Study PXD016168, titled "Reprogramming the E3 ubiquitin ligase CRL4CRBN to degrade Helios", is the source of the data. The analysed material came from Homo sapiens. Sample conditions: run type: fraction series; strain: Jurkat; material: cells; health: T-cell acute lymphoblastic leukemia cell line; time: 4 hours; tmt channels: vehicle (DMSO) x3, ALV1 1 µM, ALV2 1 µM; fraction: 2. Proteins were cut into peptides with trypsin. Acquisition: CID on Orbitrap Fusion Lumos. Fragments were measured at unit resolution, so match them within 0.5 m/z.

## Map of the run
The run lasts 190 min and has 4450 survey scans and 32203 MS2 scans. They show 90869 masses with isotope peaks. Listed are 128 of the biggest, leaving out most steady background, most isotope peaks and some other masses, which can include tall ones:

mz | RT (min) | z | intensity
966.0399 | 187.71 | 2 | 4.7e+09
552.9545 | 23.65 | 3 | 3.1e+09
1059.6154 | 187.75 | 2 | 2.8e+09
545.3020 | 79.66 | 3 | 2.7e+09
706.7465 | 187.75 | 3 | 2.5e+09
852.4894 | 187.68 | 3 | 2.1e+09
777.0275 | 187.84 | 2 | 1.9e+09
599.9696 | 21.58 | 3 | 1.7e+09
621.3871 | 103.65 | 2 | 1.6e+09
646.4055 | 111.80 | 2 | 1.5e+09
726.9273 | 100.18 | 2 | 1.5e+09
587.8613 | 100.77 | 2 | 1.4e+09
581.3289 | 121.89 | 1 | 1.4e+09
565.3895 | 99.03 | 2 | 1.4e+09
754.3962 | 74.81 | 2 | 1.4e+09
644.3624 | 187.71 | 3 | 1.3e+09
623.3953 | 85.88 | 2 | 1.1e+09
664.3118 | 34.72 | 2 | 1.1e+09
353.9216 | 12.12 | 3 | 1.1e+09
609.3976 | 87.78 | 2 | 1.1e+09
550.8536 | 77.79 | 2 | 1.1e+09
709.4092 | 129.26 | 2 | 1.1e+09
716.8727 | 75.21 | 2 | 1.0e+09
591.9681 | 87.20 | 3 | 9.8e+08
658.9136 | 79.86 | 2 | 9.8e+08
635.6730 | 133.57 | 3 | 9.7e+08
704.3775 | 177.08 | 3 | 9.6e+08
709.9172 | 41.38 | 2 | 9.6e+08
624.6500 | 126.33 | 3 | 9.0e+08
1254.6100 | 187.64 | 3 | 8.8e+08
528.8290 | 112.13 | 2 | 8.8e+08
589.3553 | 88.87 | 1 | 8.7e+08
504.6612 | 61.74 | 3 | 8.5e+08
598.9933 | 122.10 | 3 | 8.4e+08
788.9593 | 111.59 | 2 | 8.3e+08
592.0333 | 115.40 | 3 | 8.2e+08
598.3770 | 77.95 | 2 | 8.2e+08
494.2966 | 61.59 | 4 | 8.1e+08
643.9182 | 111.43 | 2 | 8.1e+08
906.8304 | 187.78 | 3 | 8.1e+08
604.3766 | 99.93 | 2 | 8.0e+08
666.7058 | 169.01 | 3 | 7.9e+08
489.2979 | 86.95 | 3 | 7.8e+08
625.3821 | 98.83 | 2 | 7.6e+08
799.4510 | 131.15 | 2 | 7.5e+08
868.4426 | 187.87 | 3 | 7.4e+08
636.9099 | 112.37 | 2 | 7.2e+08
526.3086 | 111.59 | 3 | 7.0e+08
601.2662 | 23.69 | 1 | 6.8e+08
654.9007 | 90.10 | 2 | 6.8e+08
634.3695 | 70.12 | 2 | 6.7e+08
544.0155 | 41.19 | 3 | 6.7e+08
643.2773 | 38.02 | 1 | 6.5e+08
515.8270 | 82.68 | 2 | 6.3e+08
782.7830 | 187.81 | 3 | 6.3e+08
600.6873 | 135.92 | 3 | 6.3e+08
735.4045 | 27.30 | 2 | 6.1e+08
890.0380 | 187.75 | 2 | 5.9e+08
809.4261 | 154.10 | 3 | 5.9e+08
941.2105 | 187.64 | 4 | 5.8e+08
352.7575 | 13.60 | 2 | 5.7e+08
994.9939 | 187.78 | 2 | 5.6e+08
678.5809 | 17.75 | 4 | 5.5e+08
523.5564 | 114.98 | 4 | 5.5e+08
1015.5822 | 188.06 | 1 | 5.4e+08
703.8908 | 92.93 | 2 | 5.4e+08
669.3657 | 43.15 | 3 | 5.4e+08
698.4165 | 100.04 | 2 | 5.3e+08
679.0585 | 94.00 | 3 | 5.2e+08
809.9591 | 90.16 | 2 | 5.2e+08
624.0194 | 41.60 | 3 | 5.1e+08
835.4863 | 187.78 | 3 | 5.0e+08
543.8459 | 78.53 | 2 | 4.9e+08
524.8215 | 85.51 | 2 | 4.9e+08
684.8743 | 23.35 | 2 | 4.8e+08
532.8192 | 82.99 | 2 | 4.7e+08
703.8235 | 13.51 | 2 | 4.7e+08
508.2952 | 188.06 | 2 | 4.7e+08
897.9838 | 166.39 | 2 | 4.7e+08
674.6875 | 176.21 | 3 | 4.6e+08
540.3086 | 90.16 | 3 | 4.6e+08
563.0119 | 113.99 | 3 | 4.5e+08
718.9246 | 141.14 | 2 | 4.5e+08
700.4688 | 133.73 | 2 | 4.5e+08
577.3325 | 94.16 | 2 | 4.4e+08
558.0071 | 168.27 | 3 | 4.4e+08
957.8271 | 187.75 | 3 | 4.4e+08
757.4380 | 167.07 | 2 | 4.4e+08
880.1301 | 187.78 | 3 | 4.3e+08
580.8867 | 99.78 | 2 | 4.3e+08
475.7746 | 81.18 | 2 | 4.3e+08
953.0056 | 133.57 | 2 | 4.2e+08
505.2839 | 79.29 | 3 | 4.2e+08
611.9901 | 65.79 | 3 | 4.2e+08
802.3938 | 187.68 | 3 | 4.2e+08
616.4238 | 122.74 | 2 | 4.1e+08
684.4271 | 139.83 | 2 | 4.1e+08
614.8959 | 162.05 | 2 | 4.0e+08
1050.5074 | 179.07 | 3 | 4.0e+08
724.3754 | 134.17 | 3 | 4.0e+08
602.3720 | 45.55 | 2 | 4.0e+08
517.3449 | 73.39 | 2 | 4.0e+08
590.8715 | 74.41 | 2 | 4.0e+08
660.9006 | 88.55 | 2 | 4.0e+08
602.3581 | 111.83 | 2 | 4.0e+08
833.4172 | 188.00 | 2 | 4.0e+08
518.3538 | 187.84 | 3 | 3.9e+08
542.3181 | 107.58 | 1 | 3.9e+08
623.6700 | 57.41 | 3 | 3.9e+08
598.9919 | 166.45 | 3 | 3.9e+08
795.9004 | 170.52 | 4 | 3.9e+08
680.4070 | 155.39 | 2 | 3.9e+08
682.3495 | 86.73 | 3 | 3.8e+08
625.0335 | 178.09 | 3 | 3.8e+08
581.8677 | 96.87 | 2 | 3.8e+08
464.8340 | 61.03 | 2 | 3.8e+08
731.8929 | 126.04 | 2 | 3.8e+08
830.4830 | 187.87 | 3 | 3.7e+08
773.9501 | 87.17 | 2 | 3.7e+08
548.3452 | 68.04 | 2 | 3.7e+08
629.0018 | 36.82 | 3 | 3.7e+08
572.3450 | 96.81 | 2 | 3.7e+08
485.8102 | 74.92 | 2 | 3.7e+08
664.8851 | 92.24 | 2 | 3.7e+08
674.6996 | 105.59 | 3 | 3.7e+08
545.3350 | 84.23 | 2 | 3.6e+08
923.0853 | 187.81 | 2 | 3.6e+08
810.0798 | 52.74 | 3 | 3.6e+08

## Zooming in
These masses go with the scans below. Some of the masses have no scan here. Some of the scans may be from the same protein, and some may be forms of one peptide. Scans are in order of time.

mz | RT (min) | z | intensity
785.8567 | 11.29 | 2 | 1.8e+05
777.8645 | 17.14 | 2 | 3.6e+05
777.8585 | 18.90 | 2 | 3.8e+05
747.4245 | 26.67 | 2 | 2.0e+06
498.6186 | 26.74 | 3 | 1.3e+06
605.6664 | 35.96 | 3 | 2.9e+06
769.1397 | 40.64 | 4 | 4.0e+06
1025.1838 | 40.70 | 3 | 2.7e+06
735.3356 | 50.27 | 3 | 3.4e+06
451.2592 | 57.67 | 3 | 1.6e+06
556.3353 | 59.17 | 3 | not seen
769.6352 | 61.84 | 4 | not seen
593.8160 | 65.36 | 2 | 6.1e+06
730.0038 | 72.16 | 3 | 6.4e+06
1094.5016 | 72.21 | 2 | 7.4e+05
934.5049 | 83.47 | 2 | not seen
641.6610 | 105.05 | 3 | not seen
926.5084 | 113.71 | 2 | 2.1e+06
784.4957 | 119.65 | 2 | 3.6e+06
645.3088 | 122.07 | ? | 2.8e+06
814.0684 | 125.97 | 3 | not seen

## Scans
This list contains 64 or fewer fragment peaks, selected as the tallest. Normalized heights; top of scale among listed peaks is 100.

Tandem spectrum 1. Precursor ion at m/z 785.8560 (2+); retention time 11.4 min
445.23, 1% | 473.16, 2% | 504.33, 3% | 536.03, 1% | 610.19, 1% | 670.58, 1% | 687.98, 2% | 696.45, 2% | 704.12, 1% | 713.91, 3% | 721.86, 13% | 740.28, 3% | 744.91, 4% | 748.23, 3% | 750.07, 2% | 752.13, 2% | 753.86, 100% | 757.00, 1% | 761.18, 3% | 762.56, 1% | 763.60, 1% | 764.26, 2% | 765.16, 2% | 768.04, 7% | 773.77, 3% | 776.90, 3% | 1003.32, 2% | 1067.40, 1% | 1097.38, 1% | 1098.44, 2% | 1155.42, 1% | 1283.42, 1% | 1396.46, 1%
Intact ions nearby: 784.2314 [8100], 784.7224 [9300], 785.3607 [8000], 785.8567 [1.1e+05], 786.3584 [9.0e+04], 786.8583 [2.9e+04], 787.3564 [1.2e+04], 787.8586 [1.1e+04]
Peak annotations: 504.33 -> y4+; 776.90 -> precursor-H2O++
Candidate: [TMT6plex]-NEM[Oxidation]QGM[Oxidation]DSELR
P(correct): 0.90

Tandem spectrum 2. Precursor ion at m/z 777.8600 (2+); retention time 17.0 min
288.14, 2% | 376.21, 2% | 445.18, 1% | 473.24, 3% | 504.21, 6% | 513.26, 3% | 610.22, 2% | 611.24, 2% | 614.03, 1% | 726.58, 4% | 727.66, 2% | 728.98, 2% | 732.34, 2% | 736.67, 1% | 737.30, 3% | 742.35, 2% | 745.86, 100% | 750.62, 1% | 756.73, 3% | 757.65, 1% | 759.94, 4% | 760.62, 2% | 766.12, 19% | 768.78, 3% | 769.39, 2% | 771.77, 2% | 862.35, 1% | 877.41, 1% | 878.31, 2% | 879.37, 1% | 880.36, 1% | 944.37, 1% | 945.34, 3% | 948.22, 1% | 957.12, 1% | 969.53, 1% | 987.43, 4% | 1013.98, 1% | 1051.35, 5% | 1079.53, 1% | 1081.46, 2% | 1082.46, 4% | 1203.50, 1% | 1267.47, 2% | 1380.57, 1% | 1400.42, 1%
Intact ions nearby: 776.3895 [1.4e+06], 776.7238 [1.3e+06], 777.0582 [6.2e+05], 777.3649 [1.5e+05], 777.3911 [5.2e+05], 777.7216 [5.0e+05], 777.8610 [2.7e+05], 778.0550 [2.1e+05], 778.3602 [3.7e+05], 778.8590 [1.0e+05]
Peak annotations: 288.14 -> y2+ +LR; 504.21 -> y4+ +SE; 766.12 -> y6+ +M[Oxidation]D; 1082.46 -> y9+ +MQG; 473.24 -> b2+ +[TMT6plex]-NE; 732.34 -> b4+ +MQ; 1051.35 -> b7+ +GM[Oxidation]D; 1267.47 -> b9+ +SE; 1380.57 -> b10+ +L; 768.78 -> precursor-H2O++
Candidate: [TMT6plex]-NEMQGM[Oxidation]DSELR
P(correct): 0.75
Competing matches: [TMT6plex]-NEM[Oxidation]QGMDSELR, probability 0.20
The peaks do not settle the modification site.

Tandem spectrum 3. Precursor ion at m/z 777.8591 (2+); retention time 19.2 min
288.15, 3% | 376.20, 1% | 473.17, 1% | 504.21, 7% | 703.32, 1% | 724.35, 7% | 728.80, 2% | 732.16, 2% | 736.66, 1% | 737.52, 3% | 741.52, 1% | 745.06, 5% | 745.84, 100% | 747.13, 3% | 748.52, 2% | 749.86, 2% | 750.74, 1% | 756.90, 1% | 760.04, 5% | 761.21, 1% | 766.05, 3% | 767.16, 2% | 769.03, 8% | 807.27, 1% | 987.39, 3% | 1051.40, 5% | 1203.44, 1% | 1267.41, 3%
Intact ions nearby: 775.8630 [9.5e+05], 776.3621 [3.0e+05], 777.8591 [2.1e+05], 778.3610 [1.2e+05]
Peak annotations: 288.15 -> y2+ +LR; 504.21 -> y4+ +SE; 473.17 -> b2+ +[TMT6plex]-NE; 1051.40 -> b7+; 1267.41 -> b9+ +SE; 769.03 -> precursor-H2O++
Candidate: [TMT6plex]-NEM[Oxidation]QGMDSELR
P(correct): 0.85
Competing matches: [TMT6plex]-NEMQGM[Oxidation]DSELR, probability 0.05
The peaks do not settle the modification site.

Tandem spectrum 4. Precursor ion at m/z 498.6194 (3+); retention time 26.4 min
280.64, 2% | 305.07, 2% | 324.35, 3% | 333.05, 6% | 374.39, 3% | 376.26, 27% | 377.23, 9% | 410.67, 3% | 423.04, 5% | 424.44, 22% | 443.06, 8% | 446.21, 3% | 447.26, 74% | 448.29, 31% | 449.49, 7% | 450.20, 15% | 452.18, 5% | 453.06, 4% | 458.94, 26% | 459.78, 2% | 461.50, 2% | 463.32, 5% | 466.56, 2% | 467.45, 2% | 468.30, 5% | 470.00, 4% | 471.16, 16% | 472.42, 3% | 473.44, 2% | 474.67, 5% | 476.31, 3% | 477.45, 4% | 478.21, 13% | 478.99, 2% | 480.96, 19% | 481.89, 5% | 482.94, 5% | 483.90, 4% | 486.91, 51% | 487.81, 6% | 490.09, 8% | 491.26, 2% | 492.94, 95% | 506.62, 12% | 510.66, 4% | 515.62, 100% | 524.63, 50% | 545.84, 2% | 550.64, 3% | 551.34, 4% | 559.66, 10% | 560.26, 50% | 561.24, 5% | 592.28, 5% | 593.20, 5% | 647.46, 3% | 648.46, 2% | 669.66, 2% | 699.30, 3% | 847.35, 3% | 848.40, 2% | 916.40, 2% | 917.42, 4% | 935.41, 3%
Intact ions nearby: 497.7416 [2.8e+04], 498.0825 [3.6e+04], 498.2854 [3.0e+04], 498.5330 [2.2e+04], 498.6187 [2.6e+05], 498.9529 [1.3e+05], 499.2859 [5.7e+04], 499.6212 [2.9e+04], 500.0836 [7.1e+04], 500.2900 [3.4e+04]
Peak annotations: 376.26 -> y1+ +K[TMT6plex]; 447.26 -> y2+ +A; 560.26 -> y3+ +L; 647.46 -> y4+ +S; 515.62 -> y8++; 592.28 -> b3+ +[TMT6plex]-SM[Oxidation]Q; 847.35 -> b6+ +PGT; 424.44 -> b6++; 524.63 -> b8++ +SL; 559.66 -> b9++ +A; 446.21 -> b2-H2O+; 458.94 -> b7-H2O++; 492.94 -> precursor-H2O+++; 377.23 -> y1+ 13C; 561.24 -> y3+ 13C
Candidate: [TMT6plex]-SM[Oxidation]QPGTSLAK[TMT6plex]
P(correct): 0.99

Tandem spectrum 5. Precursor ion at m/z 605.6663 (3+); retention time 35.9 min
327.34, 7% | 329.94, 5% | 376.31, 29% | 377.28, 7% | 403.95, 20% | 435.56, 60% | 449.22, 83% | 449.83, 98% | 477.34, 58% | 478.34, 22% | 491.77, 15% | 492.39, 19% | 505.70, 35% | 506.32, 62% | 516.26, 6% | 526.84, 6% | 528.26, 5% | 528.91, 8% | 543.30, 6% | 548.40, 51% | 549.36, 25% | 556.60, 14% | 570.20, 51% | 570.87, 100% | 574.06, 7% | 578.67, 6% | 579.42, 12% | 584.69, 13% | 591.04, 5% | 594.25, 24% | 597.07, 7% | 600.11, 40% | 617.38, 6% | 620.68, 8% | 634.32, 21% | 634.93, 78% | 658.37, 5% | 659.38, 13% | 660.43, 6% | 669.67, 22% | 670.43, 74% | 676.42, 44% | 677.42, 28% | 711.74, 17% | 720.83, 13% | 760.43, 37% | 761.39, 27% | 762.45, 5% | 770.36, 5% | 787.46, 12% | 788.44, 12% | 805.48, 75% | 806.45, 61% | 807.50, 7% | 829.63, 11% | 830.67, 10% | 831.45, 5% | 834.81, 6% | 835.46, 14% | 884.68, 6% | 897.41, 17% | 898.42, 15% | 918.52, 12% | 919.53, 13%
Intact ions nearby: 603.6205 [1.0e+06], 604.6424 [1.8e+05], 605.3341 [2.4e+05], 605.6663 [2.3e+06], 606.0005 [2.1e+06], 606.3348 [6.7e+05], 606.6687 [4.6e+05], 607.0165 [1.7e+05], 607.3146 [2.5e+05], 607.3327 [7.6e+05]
Peak annotations: 376.31 -> y1+ +K[TMT6plex]; 477.34 -> y2+ +T; 548.40 -> y3+ +A; 676.42 -> y4+ +Q; 805.48 -> y5+ +E; 918.52 -> y6+ +I; 528.26 -> y7++ +H; 543.30 -> b3+ +[TMT6plex]-EAL; 760.43 -> b5+ +GC[Carbamidomethyl]; 897.41 -> b6+ +H; 449.22 -> b6++; 505.70 -> b7++ +I; 570.20 -> b8++ +E; 634.32 -> b9++ +Q; 720.83 -> b11++ +AT; 658.37 -> y4-H2O+; 659.38 -> y4-NH3+; 787.46 -> y5-H2O+; 788.44 -> y5-NH3+; 377.28 -> y1+ 13C; 478.34 -> y2+ 13C; 549.36 -> y3+ 13C; 660.43 -> y4-NH3+ 13C
Candidate: [TMT6plex]-EALGC[Carbamidomethyl]HIEQATK[TMT6plex]
P(correct): 0.99

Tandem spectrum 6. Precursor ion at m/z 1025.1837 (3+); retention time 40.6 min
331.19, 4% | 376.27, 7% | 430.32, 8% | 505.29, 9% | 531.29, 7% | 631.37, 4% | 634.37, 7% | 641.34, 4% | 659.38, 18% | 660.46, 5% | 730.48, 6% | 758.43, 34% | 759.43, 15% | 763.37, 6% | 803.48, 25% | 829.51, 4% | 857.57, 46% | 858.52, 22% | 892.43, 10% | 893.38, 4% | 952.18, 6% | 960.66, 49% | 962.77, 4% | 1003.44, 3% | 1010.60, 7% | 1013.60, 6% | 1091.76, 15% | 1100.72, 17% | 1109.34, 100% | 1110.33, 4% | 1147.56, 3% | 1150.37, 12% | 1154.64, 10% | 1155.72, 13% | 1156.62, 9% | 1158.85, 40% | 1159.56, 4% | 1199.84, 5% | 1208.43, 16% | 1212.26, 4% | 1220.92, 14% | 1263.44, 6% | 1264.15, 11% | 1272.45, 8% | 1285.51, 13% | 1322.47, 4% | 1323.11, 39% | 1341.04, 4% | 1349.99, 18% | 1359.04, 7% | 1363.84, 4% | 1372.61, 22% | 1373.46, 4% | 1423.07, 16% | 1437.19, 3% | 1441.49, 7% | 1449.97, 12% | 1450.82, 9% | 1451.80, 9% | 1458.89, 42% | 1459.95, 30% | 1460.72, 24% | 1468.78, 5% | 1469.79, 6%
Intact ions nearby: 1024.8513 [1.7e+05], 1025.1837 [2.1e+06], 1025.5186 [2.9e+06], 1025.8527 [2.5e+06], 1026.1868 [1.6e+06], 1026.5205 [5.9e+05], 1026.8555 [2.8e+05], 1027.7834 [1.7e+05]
Peak annotations: 376.27 -> y1+ +K[TMT6plex]; 505.29 -> y2+ +E; 634.37 -> y3+ +E; 763.37 -> y4+ +E; 892.43 -> y5+ +E; 1150.37 -> y7+ +EE; 803.48 -> y11++; 960.66 -> y14++ +GQE; 1109.34 -> y17++ +PAE; 1158.85 -> y18++ +V; 1208.43 -> y19++ +V; 1272.45 -> y20++ +Q; 1323.11 -> y21++ +T; 1372.61 -> y22++ +V; 331.19 -> b1+ +[TMT6plex]-T; 430.32 -> b2+ +V; 531.29 -> b3+ +T; 659.38 -> b4+ +Q; 758.43 -> b5+ +V; 857.57 -> b6+ +V; 1154.64 -> b9+ +PAE; 1468.78 -> b12+ +GQE; 962.77 -> b16++; 1091.76 -> b18++ +EE; 1220.92 -> b20++ +EE; 1285.51 -> b21++ +E; 1349.99 -> b22++ +E; 1003.44 -> y6-H2O+; 641.34 -> b4-H2O+; 631.37 -> a4+; 730.48 -> a5+; 829.51 -> a6+; 660.46 -> b4+ 13C; 759.43 -> b5+ 13C; 858.52 -> b6+ 13C; 893.38 -> y5+ 13C
Candidate: [TMT6plex]-TVTQVVPAEGQENGQREEEEEEK[TMT6plex]
P(correct): 0.99

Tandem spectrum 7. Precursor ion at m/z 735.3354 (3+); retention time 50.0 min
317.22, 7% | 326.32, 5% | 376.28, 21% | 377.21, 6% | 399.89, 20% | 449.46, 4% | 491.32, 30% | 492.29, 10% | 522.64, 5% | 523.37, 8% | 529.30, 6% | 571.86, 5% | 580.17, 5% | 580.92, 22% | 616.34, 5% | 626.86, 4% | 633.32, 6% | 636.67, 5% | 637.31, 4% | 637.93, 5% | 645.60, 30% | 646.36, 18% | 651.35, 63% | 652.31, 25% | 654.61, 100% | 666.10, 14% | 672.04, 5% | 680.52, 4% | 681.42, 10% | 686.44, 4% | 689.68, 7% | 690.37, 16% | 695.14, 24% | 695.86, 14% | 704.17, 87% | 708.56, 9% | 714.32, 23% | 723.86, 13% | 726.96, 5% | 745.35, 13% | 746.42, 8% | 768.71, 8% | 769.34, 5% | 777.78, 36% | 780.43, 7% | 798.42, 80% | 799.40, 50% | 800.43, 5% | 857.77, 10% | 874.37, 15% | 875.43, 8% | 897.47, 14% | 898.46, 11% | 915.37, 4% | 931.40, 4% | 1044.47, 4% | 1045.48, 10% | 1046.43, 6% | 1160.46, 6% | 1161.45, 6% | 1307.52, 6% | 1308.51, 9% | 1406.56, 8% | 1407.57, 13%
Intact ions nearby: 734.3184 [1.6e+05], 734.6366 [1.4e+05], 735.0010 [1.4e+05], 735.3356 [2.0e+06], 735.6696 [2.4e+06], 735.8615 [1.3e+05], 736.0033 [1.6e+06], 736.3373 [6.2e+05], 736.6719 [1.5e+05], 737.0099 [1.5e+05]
Peak annotations: 376.28 -> y1+ +K[TMT6plex]; 491.32 -> y2+ +D; 651.35 -> y3+ +C[Carbamidomethyl]; 326.32 -> y3++; 798.42 -> y4+ +F; 399.89 -> y4++; 897.47 -> y5+ +V; 449.46 -> y5++; 1044.47 -> y6+ +M[Oxidation]; 637.31 -> y8++ +ND; 666.10 -> y9++ +G; 317.22 -> b1+ +[TMT6plex]-S; 529.30 -> b3+ +PD; 616.34 -> b4+ +S; 745.35 -> b5+ +E; 874.37 -> b6+ +E; 931.40 -> b7+ +G; 1045.48 -> b8+ +N; 1160.46 -> b9+ +D; 580.92 -> b9++; 1307.52 -> b10+ +M[Oxidation]; 654.61 -> b10++; 1406.56 -> b11+ +V; 704.17 -> b11++; 777.78 -> b12++ +F; 857.77 -> b13++ +C[Carbamidomethyl]; 633.32 -> y3-H2O+; 780.43 -> y4-H2O+; 645.60 -> b10-H2O++; 377.21 -> y1+ 13C; 492.29 -> y2+ 13C; 652.31 -> y3+ 13C; 746.42 -> b5+ 13C; 799.40 -> y4+ 13C; 875.43 -> b6+ 13C; 1046.43 -> b8+ 13C; 1161.45 -> b9+ 13C
Candidate: [TMT6plex]-SPDSEEGNDM[Oxidation]VFC[Carbamidomethyl]DK[TMT6plex]
P(correct): 0.99

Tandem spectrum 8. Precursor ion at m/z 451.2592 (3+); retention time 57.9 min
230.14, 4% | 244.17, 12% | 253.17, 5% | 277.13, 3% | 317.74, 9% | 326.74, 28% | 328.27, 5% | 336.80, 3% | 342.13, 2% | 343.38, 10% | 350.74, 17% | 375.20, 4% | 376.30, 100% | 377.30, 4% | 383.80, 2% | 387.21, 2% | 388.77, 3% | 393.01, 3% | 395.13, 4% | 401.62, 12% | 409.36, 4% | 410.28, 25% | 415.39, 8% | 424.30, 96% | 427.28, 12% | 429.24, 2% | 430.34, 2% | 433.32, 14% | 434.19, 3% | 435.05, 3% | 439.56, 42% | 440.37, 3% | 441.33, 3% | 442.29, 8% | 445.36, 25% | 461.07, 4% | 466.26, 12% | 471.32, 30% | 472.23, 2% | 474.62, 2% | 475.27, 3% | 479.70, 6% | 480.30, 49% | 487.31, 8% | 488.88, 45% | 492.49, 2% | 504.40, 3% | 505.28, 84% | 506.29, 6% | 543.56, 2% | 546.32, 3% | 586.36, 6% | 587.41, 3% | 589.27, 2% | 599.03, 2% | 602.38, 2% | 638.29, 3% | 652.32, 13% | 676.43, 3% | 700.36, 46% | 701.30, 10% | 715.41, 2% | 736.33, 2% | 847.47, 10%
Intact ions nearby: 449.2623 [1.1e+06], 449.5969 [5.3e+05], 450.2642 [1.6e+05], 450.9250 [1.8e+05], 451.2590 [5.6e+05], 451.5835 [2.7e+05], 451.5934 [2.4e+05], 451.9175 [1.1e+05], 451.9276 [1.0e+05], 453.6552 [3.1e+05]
Peak annotations: 376.30 -> y1+ +K[TMT6plex]; 505.28 -> y2+ +E; 652.32 -> y3+ +F; 326.74 -> y3++; 383.80 -> y4++ +N; 343.38 -> b1+ +[TMT6plex]-I; 471.32 -> b2+ +Q; 586.36 -> b3+ +D; 700.36 -> b4+ +N; 350.74 -> b4++; 847.47 -> b5+ +F; 424.30 -> b5++; 488.88 -> b6++ +E; 487.31 -> y2-H2O+; 415.39 -> b5-H2O++; 445.36 -> precursor-H2O+++; 377.30 -> y1+ 13C; 472.23 -> b2+ 13C; 506.29 -> y2+ 13C; 587.41 -> b3+ 13C; 701.30 -> b4+ 13C
Candidate: [TMT6plex]-IQDNFEK[TMT6plex]
P(correct): 0.99

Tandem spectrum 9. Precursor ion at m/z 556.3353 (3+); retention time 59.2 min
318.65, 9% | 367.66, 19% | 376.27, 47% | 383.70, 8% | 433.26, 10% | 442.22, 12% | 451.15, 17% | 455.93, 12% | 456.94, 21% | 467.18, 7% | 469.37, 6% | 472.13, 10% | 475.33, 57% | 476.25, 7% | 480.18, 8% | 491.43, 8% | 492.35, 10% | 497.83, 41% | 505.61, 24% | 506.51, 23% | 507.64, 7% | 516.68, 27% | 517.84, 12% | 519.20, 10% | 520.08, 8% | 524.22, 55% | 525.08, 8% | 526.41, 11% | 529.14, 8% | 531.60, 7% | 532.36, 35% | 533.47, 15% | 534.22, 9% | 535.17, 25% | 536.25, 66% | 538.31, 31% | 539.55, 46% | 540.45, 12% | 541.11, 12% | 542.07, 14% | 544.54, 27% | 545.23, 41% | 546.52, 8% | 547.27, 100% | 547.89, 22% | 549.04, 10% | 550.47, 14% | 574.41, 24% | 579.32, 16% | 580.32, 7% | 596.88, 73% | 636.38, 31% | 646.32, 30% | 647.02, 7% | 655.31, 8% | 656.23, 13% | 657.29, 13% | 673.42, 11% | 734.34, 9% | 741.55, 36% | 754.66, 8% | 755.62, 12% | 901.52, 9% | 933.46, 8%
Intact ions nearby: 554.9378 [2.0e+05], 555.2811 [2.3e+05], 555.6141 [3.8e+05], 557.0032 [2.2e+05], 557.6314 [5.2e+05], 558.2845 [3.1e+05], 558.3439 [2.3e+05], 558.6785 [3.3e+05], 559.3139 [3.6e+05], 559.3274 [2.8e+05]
Peak annotations: 376.27 -> y1+ +K[TMT6plex]; 475.33 -> y2+ +V; 574.41 -> y3+ +V; 673.42 -> y4+ +V; 901.52 -> y6+ +VE; 451.15 -> y6++; 383.70 -> b5++; 433.26 -> b6++ +V; 497.83 -> b7++ +E; 547.27 -> b8++ +V; 596.88 -> b9++ +V; 646.32 -> b10++ +V; 534.22 -> b3-H2O+; 524.22 -> a3+; 550.47 -> precursor-H2O+++; 476.25 -> y2+ 13C
Candidate: [TMT6plex]-AHNDVVEVVVK[TMT6plex]
P(correct): 0.80
Competing matches: another sequence or form, probability 0.20

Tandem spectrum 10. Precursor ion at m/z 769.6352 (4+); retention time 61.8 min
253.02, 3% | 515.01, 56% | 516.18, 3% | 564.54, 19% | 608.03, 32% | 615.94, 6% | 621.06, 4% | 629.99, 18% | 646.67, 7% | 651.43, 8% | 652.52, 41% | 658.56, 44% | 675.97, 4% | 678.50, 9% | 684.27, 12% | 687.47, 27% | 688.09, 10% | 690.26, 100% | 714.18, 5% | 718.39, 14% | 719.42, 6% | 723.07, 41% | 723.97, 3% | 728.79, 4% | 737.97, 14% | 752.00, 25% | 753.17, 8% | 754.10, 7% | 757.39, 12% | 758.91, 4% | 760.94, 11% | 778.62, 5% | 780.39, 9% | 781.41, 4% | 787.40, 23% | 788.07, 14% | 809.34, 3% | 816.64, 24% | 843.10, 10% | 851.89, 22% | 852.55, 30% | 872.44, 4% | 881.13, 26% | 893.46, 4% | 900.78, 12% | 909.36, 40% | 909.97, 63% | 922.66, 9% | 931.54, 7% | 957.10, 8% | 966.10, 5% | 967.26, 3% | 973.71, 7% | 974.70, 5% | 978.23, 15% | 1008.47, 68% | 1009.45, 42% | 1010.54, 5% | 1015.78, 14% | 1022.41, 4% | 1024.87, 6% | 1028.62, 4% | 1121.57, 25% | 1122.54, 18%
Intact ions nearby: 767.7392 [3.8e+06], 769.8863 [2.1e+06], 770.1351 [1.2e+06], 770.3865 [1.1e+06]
Peak annotations: 718.39 -> y5+; 1028.62 -> y8+ +PGR; 515.01 -> y8++; 608.03 -> y10++ +SV; 658.56 -> y11++ +T; 723.07 -> y12++ +E; 787.40 -> y13++ +E; 851.89 -> y14++ +E; 909.36 -> y15++ +D; 978.23 -> y16++ +H; 652.52 -> y16+++; 690.26 -> y17+++ +L; 651.43 -> b3+ +[TMT6plex]-YEE; 780.39 -> b4+ +E; 893.46 -> b5+ +L; 1008.47 -> b6+ +D; 1121.57 -> b7+ +L; 629.99 -> b8++ +H; 687.47 -> b9++ +D; 752.00 -> b10++ +E; 816.64 -> b11++ +E; 881.13 -> b12++ +E; 843.10 -> y14-H2O++; 922.66 -> b13-H2O++; 966.10 -> b14-H2O++; 564.54 -> y3+ or y9++; 719.42 -> y5+ 13C; 781.41 -> b4+ 13C; 1009.45 -> b6+ 13C; 1122.54 -> b7+ 13C
Candidate: [TMT6plex]-YEEELDLHDEEETSVPGRPGSTK[TMT6plex]
P(correct): 0.99

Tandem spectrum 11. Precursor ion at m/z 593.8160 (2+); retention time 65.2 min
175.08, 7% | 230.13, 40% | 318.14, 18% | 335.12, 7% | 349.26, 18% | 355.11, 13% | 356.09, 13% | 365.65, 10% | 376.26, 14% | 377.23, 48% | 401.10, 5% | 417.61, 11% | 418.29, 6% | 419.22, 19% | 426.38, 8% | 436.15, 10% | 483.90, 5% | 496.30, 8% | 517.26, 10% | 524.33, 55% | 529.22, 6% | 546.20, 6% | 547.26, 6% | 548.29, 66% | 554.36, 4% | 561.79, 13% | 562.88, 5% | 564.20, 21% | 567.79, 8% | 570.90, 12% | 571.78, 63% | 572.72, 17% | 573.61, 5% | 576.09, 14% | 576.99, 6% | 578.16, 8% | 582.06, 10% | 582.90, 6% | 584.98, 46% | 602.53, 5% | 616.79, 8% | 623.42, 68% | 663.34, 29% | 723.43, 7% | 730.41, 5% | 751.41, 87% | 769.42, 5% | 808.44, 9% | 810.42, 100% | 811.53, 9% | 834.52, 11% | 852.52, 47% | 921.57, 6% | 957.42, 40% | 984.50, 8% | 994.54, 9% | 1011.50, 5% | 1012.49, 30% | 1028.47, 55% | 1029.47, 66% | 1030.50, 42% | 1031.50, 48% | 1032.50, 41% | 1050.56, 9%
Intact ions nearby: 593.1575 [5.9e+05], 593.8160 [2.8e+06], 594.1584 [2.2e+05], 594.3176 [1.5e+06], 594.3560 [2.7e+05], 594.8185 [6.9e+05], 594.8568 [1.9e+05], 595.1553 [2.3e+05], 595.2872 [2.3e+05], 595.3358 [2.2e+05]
Peak annotations: 175.08 -> y1+ +R; 335.12 -> y2+ +C[Carbamidomethyl]; 436.15 -> y3+ +T; 564.20 -> y4+ +Q; 663.34 -> y5+ +V; 810.42 -> y6+ +F; 377.23 -> b1+ +[TMT6plex]-F; 524.33 -> b2+ +F; 623.42 -> b3+ +V; 751.41 -> b4+ +Q; 852.52 -> b5+ +T; 1012.49 -> b6+ +C[Carbamidomethyl]; 318.14 -> y2-NH3+; 418.29 -> y3-H2O+; 419.22 -> y3-NH3+; 546.20 -> y4-H2O+; 547.26 -> y4-NH3+; 834.52 -> b5-H2O+; 994.54 -> b6-H2O+; 349.26 -> a1+; 496.30 -> a2+; 723.43 -> a4+; 984.50 -> a6+; 584.98 -> precursor-H2O++; 811.53 -> y6+ 13C
Candidate: [TMT6plex]-FFVQTC[Carbamidomethyl]R
P(correct): 0.99

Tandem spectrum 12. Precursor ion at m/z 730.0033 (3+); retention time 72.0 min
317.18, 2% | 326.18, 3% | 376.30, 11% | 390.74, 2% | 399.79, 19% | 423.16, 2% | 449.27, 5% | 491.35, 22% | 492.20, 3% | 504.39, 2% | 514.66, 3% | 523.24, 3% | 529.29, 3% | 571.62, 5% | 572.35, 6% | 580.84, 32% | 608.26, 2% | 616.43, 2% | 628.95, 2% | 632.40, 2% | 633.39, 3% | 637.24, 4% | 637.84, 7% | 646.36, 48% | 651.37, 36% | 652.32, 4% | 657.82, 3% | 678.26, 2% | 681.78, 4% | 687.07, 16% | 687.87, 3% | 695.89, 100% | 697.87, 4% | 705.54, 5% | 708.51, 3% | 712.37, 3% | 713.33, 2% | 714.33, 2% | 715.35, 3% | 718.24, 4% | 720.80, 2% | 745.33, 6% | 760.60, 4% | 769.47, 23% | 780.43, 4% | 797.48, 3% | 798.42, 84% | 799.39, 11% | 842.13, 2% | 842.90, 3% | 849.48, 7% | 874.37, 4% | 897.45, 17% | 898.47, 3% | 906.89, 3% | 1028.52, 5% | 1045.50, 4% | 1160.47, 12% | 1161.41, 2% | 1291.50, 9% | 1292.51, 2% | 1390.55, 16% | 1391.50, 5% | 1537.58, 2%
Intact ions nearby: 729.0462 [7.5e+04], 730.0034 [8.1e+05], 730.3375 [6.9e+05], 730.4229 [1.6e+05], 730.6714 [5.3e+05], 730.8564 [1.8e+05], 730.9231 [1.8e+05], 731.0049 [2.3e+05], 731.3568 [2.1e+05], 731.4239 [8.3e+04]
Relative to scan 7, this peptide measures about 16.00 Da lighter. Recurring here: that scan's y1+, y2+, y3+, y3++, y4+, y4++, y5+ and y5++. Moved by the same mass, divided by the ion's charge: that scan's b10+ to 1291.50, b10++ to 646.36, b11+ to 1390.55, b11++ to 695.89, b12++ to 769.47.
Peak annotations: 376.30 -> y1+ +K[TMT6plex]; 491.35 -> y2+ +D; 651.37 -> y3+ +C[Carbamidomethyl]; 326.18 -> y3++; 798.42 -> y4+ +F; 399.79 -> y4++; 897.45 -> y5+ +V; 449.27 -> y5++; 1028.52 -> y6+ +M; 657.82 -> y9++ +GND; 317.18 -> b1+ +[TMT6plex]-S; 529.29 -> b3+ +PD; 616.43 -> b4+ +S; 745.33 -> b5+ +E; 874.37 -> b6+ +E; 1045.50 -> b8+ +GN; 523.24 -> b8++; 1160.47 -> b9+ +D; 580.84 -> b9++; 1291.50 -> b10+ +M; 646.36 -> b10++; 1390.55 -> b11+ +V; 695.89 -> b11++; 1537.58 -> b12+ +F; 769.47 -> b12++; 849.48 -> b13++ +C[Carbamidomethyl]; 906.89 -> b14++ +D; 633.39 -> y3-H2O+; 780.43 -> y4-H2O+; 637.24 -> b10-H2O++; 687.07 -> b11-H2O++; 492.20 -> y2+ 13C; 652.32 -> y3+ 13C; 799.39 -> y4+ 13C; 898.47 -> y5+ 13C; 1161.41 -> b9+ 13C; 1292.51 -> b10+ 13C; 1391.50 -> b11+ 13C
Candidate: [TMT6plex]-SPDSEEGNDMVFC[Carbamidomethyl]DK[TMT6plex]
P(correct): 0.99

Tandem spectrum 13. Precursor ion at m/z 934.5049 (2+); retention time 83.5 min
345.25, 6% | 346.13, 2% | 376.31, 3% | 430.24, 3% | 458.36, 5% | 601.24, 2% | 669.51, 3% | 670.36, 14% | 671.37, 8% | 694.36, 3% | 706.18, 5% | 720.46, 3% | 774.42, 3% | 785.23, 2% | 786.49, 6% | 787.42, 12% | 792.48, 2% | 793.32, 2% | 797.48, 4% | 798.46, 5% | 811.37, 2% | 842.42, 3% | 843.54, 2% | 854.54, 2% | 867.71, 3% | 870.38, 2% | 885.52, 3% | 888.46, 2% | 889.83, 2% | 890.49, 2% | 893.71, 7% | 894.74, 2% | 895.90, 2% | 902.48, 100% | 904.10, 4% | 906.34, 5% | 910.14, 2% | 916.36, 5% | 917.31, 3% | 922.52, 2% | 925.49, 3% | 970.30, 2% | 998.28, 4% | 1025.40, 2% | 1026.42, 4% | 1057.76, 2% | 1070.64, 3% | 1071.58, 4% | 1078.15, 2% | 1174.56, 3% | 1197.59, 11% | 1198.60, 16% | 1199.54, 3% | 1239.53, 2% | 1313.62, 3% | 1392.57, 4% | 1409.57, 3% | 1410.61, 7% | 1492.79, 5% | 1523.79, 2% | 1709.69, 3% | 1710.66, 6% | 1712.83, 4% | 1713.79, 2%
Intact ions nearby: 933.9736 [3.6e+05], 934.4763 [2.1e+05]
Peak annotations: 376.31 -> y1+ +K[TMT6plex]; 694.36 -> y4+ +SAC[Carbamidomethyl]; 922.52 -> y6+ +EV; 1239.53 -> y9+ +GM[Oxidation]L; 1174.56 -> b9+; 1492.79 -> b12+ +SAC[Carbamidomethyl]; 669.51 -> b5-NH3+; 925.49 -> precursor-H2O++
Candidate: [TMT6plex]-LTNAGM[Oxidation]LEVSAC[Carbamidomethyl]K[TMT6plex]
P(correct): 0.90

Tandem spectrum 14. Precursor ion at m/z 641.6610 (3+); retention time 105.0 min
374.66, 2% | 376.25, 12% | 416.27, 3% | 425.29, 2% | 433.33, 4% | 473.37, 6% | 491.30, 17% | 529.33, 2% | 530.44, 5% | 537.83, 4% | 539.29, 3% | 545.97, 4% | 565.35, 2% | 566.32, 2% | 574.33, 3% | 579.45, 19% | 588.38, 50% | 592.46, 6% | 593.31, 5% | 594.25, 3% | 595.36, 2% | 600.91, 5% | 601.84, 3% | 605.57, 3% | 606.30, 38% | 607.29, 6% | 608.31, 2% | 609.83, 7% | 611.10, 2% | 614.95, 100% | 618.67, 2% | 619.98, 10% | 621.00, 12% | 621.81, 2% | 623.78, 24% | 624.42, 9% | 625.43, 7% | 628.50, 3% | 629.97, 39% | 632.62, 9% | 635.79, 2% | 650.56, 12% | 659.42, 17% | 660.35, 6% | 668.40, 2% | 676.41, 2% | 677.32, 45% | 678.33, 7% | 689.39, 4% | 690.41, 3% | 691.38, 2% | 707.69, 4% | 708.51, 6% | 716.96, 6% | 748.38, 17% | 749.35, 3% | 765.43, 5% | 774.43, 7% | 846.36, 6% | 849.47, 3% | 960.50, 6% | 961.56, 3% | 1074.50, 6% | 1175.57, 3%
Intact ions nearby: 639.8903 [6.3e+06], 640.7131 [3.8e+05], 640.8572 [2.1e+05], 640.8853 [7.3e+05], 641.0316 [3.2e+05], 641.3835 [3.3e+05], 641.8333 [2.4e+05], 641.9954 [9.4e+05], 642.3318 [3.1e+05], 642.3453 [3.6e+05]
Peak annotations: 376.25 -> y1+ +K[TMT6plex]; 491.30 -> y2+ +D; 606.30 -> y3+ +D; 677.32 -> y4+ +A; 748.38 -> y5+ +A; 849.47 -> y6+ +T; 425.29 -> y6++; 539.29 -> y8++ +NN; 632.62 -> y9++ +W; 529.33 -> b3+ +[TMT6plex]-LGE; 846.36 -> b5+ +MW; 960.50 -> b6+ +N; 1074.50 -> b7+ +N; 537.83 -> b7++; 1175.57 -> b8+ +T; 588.38 -> b8++; 659.42 -> b10++ +AA; 579.45 -> b8-H2O++; 614.95 -> b9-H2O++; 650.56 -> b10-H2O++; 607.29 -> y3+ 13C; 678.33 -> y4+ 13C; 749.35 -> y5+ 13C; 961.56 -> b6+ 13C
Candidate: [TMT6plex]-LGEMWNNTAADDK[TMT6plex]
P(correct): 0.99

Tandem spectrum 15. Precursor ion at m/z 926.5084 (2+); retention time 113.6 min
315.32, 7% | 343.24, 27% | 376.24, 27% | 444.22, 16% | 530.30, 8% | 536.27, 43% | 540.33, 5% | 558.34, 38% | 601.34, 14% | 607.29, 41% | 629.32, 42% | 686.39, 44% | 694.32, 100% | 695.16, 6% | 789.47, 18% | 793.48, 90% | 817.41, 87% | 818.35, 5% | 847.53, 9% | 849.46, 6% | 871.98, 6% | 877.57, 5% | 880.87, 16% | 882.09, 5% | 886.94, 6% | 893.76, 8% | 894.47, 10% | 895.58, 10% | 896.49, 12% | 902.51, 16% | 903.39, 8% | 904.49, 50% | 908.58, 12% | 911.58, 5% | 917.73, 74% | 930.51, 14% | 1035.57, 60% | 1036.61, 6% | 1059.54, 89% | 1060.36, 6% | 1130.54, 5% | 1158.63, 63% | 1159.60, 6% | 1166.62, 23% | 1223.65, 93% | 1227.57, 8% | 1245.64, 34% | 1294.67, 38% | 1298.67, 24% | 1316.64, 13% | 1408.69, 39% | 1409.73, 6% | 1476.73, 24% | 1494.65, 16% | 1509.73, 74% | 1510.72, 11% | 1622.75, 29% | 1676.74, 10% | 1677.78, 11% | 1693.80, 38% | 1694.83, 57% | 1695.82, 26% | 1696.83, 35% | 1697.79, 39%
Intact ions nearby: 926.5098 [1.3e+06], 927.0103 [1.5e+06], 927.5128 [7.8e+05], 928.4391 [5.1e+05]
Relative to scan 13, the neutral mass is about 15.99 Da lighter. Recurring here: scan 13's y1+ and y4+. Moved by the same mass: that scan's b9+ to 1158.63, b12+ to 1476.73, y9+ to 1223.65.
Peak annotations: 376.24 -> y1+ +K[TMT6plex]; 536.27 -> y2+ +C[Carbamidomethyl]; 607.29 -> y3+ +A; 694.32 -> y4+ +S; 793.48 -> y5+ +V; 1035.57 -> y7+ +LE; 1166.62 -> y8+ +M; 1223.65 -> y9+ +G; 1294.67 -> y10+ +A; 1408.69 -> y11+ +N; 1509.73 -> y12+ +T; 343.24 -> b1+ +[TMT6plex]-L; 444.22 -> b2+ +T; 558.34 -> b3+ +N; 629.32 -> b4+ +A; 686.39 -> b5+ +G; 817.41 -> b6+ +M; 930.51 -> b7+ +L; 1059.54 -> b8+ +E; 1158.63 -> b9+ +V; 1245.64 -> b10+ +S; 1316.64 -> b11+ +A; 1476.73 -> b12+ +C[Carbamidomethyl]; 540.33 -> b3-H2O+; 1227.57 -> b10-H2O+; 1298.67 -> b11-H2O+; 315.32 -> a1+; 530.30 -> a3+; 601.34 -> a4+; 789.47 -> a6+; 902.51 -> a7+; 1130.54 -> a9+; 917.73 -> precursor-H2O++; 695.16 -> y4+ 13C; 818.35 -> b6+ 13C; 1036.61 -> y7+ 13C; 1060.36 -> b8+ 13C; 1159.60 -> b9+ 13C; 1409.73 -> y11+ 13C; 1510.72 -> y12+ 13C
Candidate: [TMT6plex]-LTNAGMLEVSAC[Carbamidomethyl]K[TMT6plex]
P(correct): 0.99

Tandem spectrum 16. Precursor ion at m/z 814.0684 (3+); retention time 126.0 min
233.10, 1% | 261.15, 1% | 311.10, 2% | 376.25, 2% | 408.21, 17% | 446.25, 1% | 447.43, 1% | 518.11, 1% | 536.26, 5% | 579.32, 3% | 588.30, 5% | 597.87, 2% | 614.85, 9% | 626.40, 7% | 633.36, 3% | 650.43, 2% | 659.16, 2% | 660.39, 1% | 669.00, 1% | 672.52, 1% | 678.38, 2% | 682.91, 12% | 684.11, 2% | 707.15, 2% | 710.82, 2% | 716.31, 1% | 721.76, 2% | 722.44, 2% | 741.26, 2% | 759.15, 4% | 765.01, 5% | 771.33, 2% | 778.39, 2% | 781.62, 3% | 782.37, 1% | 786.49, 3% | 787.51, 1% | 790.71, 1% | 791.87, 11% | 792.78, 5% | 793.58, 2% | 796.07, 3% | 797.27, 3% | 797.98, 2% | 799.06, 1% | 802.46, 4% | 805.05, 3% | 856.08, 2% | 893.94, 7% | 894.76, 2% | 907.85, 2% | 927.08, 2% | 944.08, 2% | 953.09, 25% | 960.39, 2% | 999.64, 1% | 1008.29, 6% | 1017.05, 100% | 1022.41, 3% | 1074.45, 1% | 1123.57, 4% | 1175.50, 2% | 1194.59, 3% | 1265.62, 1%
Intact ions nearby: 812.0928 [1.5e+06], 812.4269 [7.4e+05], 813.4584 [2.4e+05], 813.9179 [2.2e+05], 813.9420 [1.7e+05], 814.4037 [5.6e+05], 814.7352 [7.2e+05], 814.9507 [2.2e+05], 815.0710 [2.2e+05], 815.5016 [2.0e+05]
Compared with scan 14, the neutral mass is about 517.22 Da heavier. The peaks in common include scan 14's b8+ and b8++. Moved by the same mass: that scan's y3+ to 1123.57 (y7+ here), y4+ to 1194.59 (y8+ here), y5+ to 1265.62 (y9+ here).
Peak annotations: 311.10 -> y2+ +YE; 408.21 -> y3+ +P; 536.26 -> y4+ +Q; 1123.57 -> y7+ +DDK[TMT6plex]; 1194.59 -> y8+ +A; 1265.62 -> y9+ +A; 633.36 -> y9++; 1175.50 -> b8+; 588.30 -> b8++; 953.09 -> b13++; 1017.05 -> b14++ +Q; 579.32 -> b8-H2O++; 614.85 -> b9-H2O++
Candidate: [TMT6plex]-LGEMWNNTAADDK[TMT6plex]QPYE
P(correct): 0.99

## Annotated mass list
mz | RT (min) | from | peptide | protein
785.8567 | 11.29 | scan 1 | [TMT6plex]-NEM[Oxidation]QGM[Oxidation]DSELR | DICER1
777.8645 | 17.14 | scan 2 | [TMT6plex]-NEMQGM[Oxidation]DSELR (site uncertain) | DICER1
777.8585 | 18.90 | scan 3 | [TMT6plex]-NEM[Oxidation]QGMDSELR (site uncertain) | DICER1
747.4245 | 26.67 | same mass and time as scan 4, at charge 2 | [TMT6plex]-SM[Oxidation]QPGTSLAK[TMT6plex] | TRMT10C
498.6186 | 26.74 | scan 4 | [TMT6plex]-SM[Oxidation]QPGTSLAK[TMT6plex] | TRMT10C
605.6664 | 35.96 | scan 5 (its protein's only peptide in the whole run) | [TMT6plex]-EALGC[Carbamidomethyl]HIEQATK[TMT6plex] | TUT1 (rests on one peptide)
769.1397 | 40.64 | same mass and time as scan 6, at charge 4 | [TMT6plex]-TVTQVVPAEGQENGQREEEEEEK[TMT6plex] | ACIN1
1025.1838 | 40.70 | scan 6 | [TMT6plex]-TVTQVVPAEGQENGQREEEEEEK[TMT6plex] | ACIN1
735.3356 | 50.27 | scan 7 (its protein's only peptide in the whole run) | [TMT6plex]-SPDSEEGNDM[Oxidation]VFC[Carbamidomethyl]DK[TMT6plex] | JADE3 (rests on one peptide)
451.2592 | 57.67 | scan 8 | [TMT6plex]-IQDNFEK[TMT6plex] | AGL
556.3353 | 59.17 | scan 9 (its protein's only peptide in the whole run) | [TMT6plex]-AHNDVVEVVVK[TMT6plex] (uncertain) | TNKS2, if the peptide is right (rests on one peptide)
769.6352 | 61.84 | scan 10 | [TMT6plex]-YEEELDLHDEEETSVPGRPGSTK[TMT6plex] | DICER1
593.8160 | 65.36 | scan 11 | [TMT6plex]-FFVQTC[Carbamidomethyl]R | HMGB1 (or a close relative)
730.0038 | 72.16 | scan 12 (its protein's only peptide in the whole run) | [TMT6plex]-SPDSEEGNDMVFC[Carbamidomethyl]DK[TMT6plex] | JADE3 (rests on one peptide)
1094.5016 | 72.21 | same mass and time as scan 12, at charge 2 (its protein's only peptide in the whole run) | [TMT6plex]-SPDSEEGNDMVFC[Carbamidomethyl]DK[TMT6plex] | JADE3 (rests on one peptide)
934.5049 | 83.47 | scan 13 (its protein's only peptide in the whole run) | [TMT6plex]-LTNAGM[Oxidation]LEVSAC[Carbamidomethyl]K[TMT6plex] | STAMBPL1 (rests on one peptide)
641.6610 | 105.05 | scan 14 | [TMT6plex]-LGEMWNNTAADDK[TMT6plex] | HMGB1 (or a close relative)
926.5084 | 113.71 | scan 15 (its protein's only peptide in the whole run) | [TMT6plex]-LTNAGMLEVSAC[Carbamidomethyl]K[TMT6plex] | STAMBPL1 (rests on one peptide)
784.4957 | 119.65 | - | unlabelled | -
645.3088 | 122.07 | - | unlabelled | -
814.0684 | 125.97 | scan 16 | [TMT6plex]-LGEMWNNTAADDK[TMT6plex]QPYE | HMGB1

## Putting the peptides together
- Scans 1, 2, 3 and 10: 2 peptides of Endoribonuclease Dicer (DICER1, Q9UPY3). These scans cover residues 722-744 and 1780-1790 of its 1922 residues.
- Scans 11, 14 and 16: 3 peptides of High mobility group protein B1 (HMGB1, P09429). These scans cover residues 18-24 and 129-145 of its 215 residues. 2 of the peptides could also come from a close relative.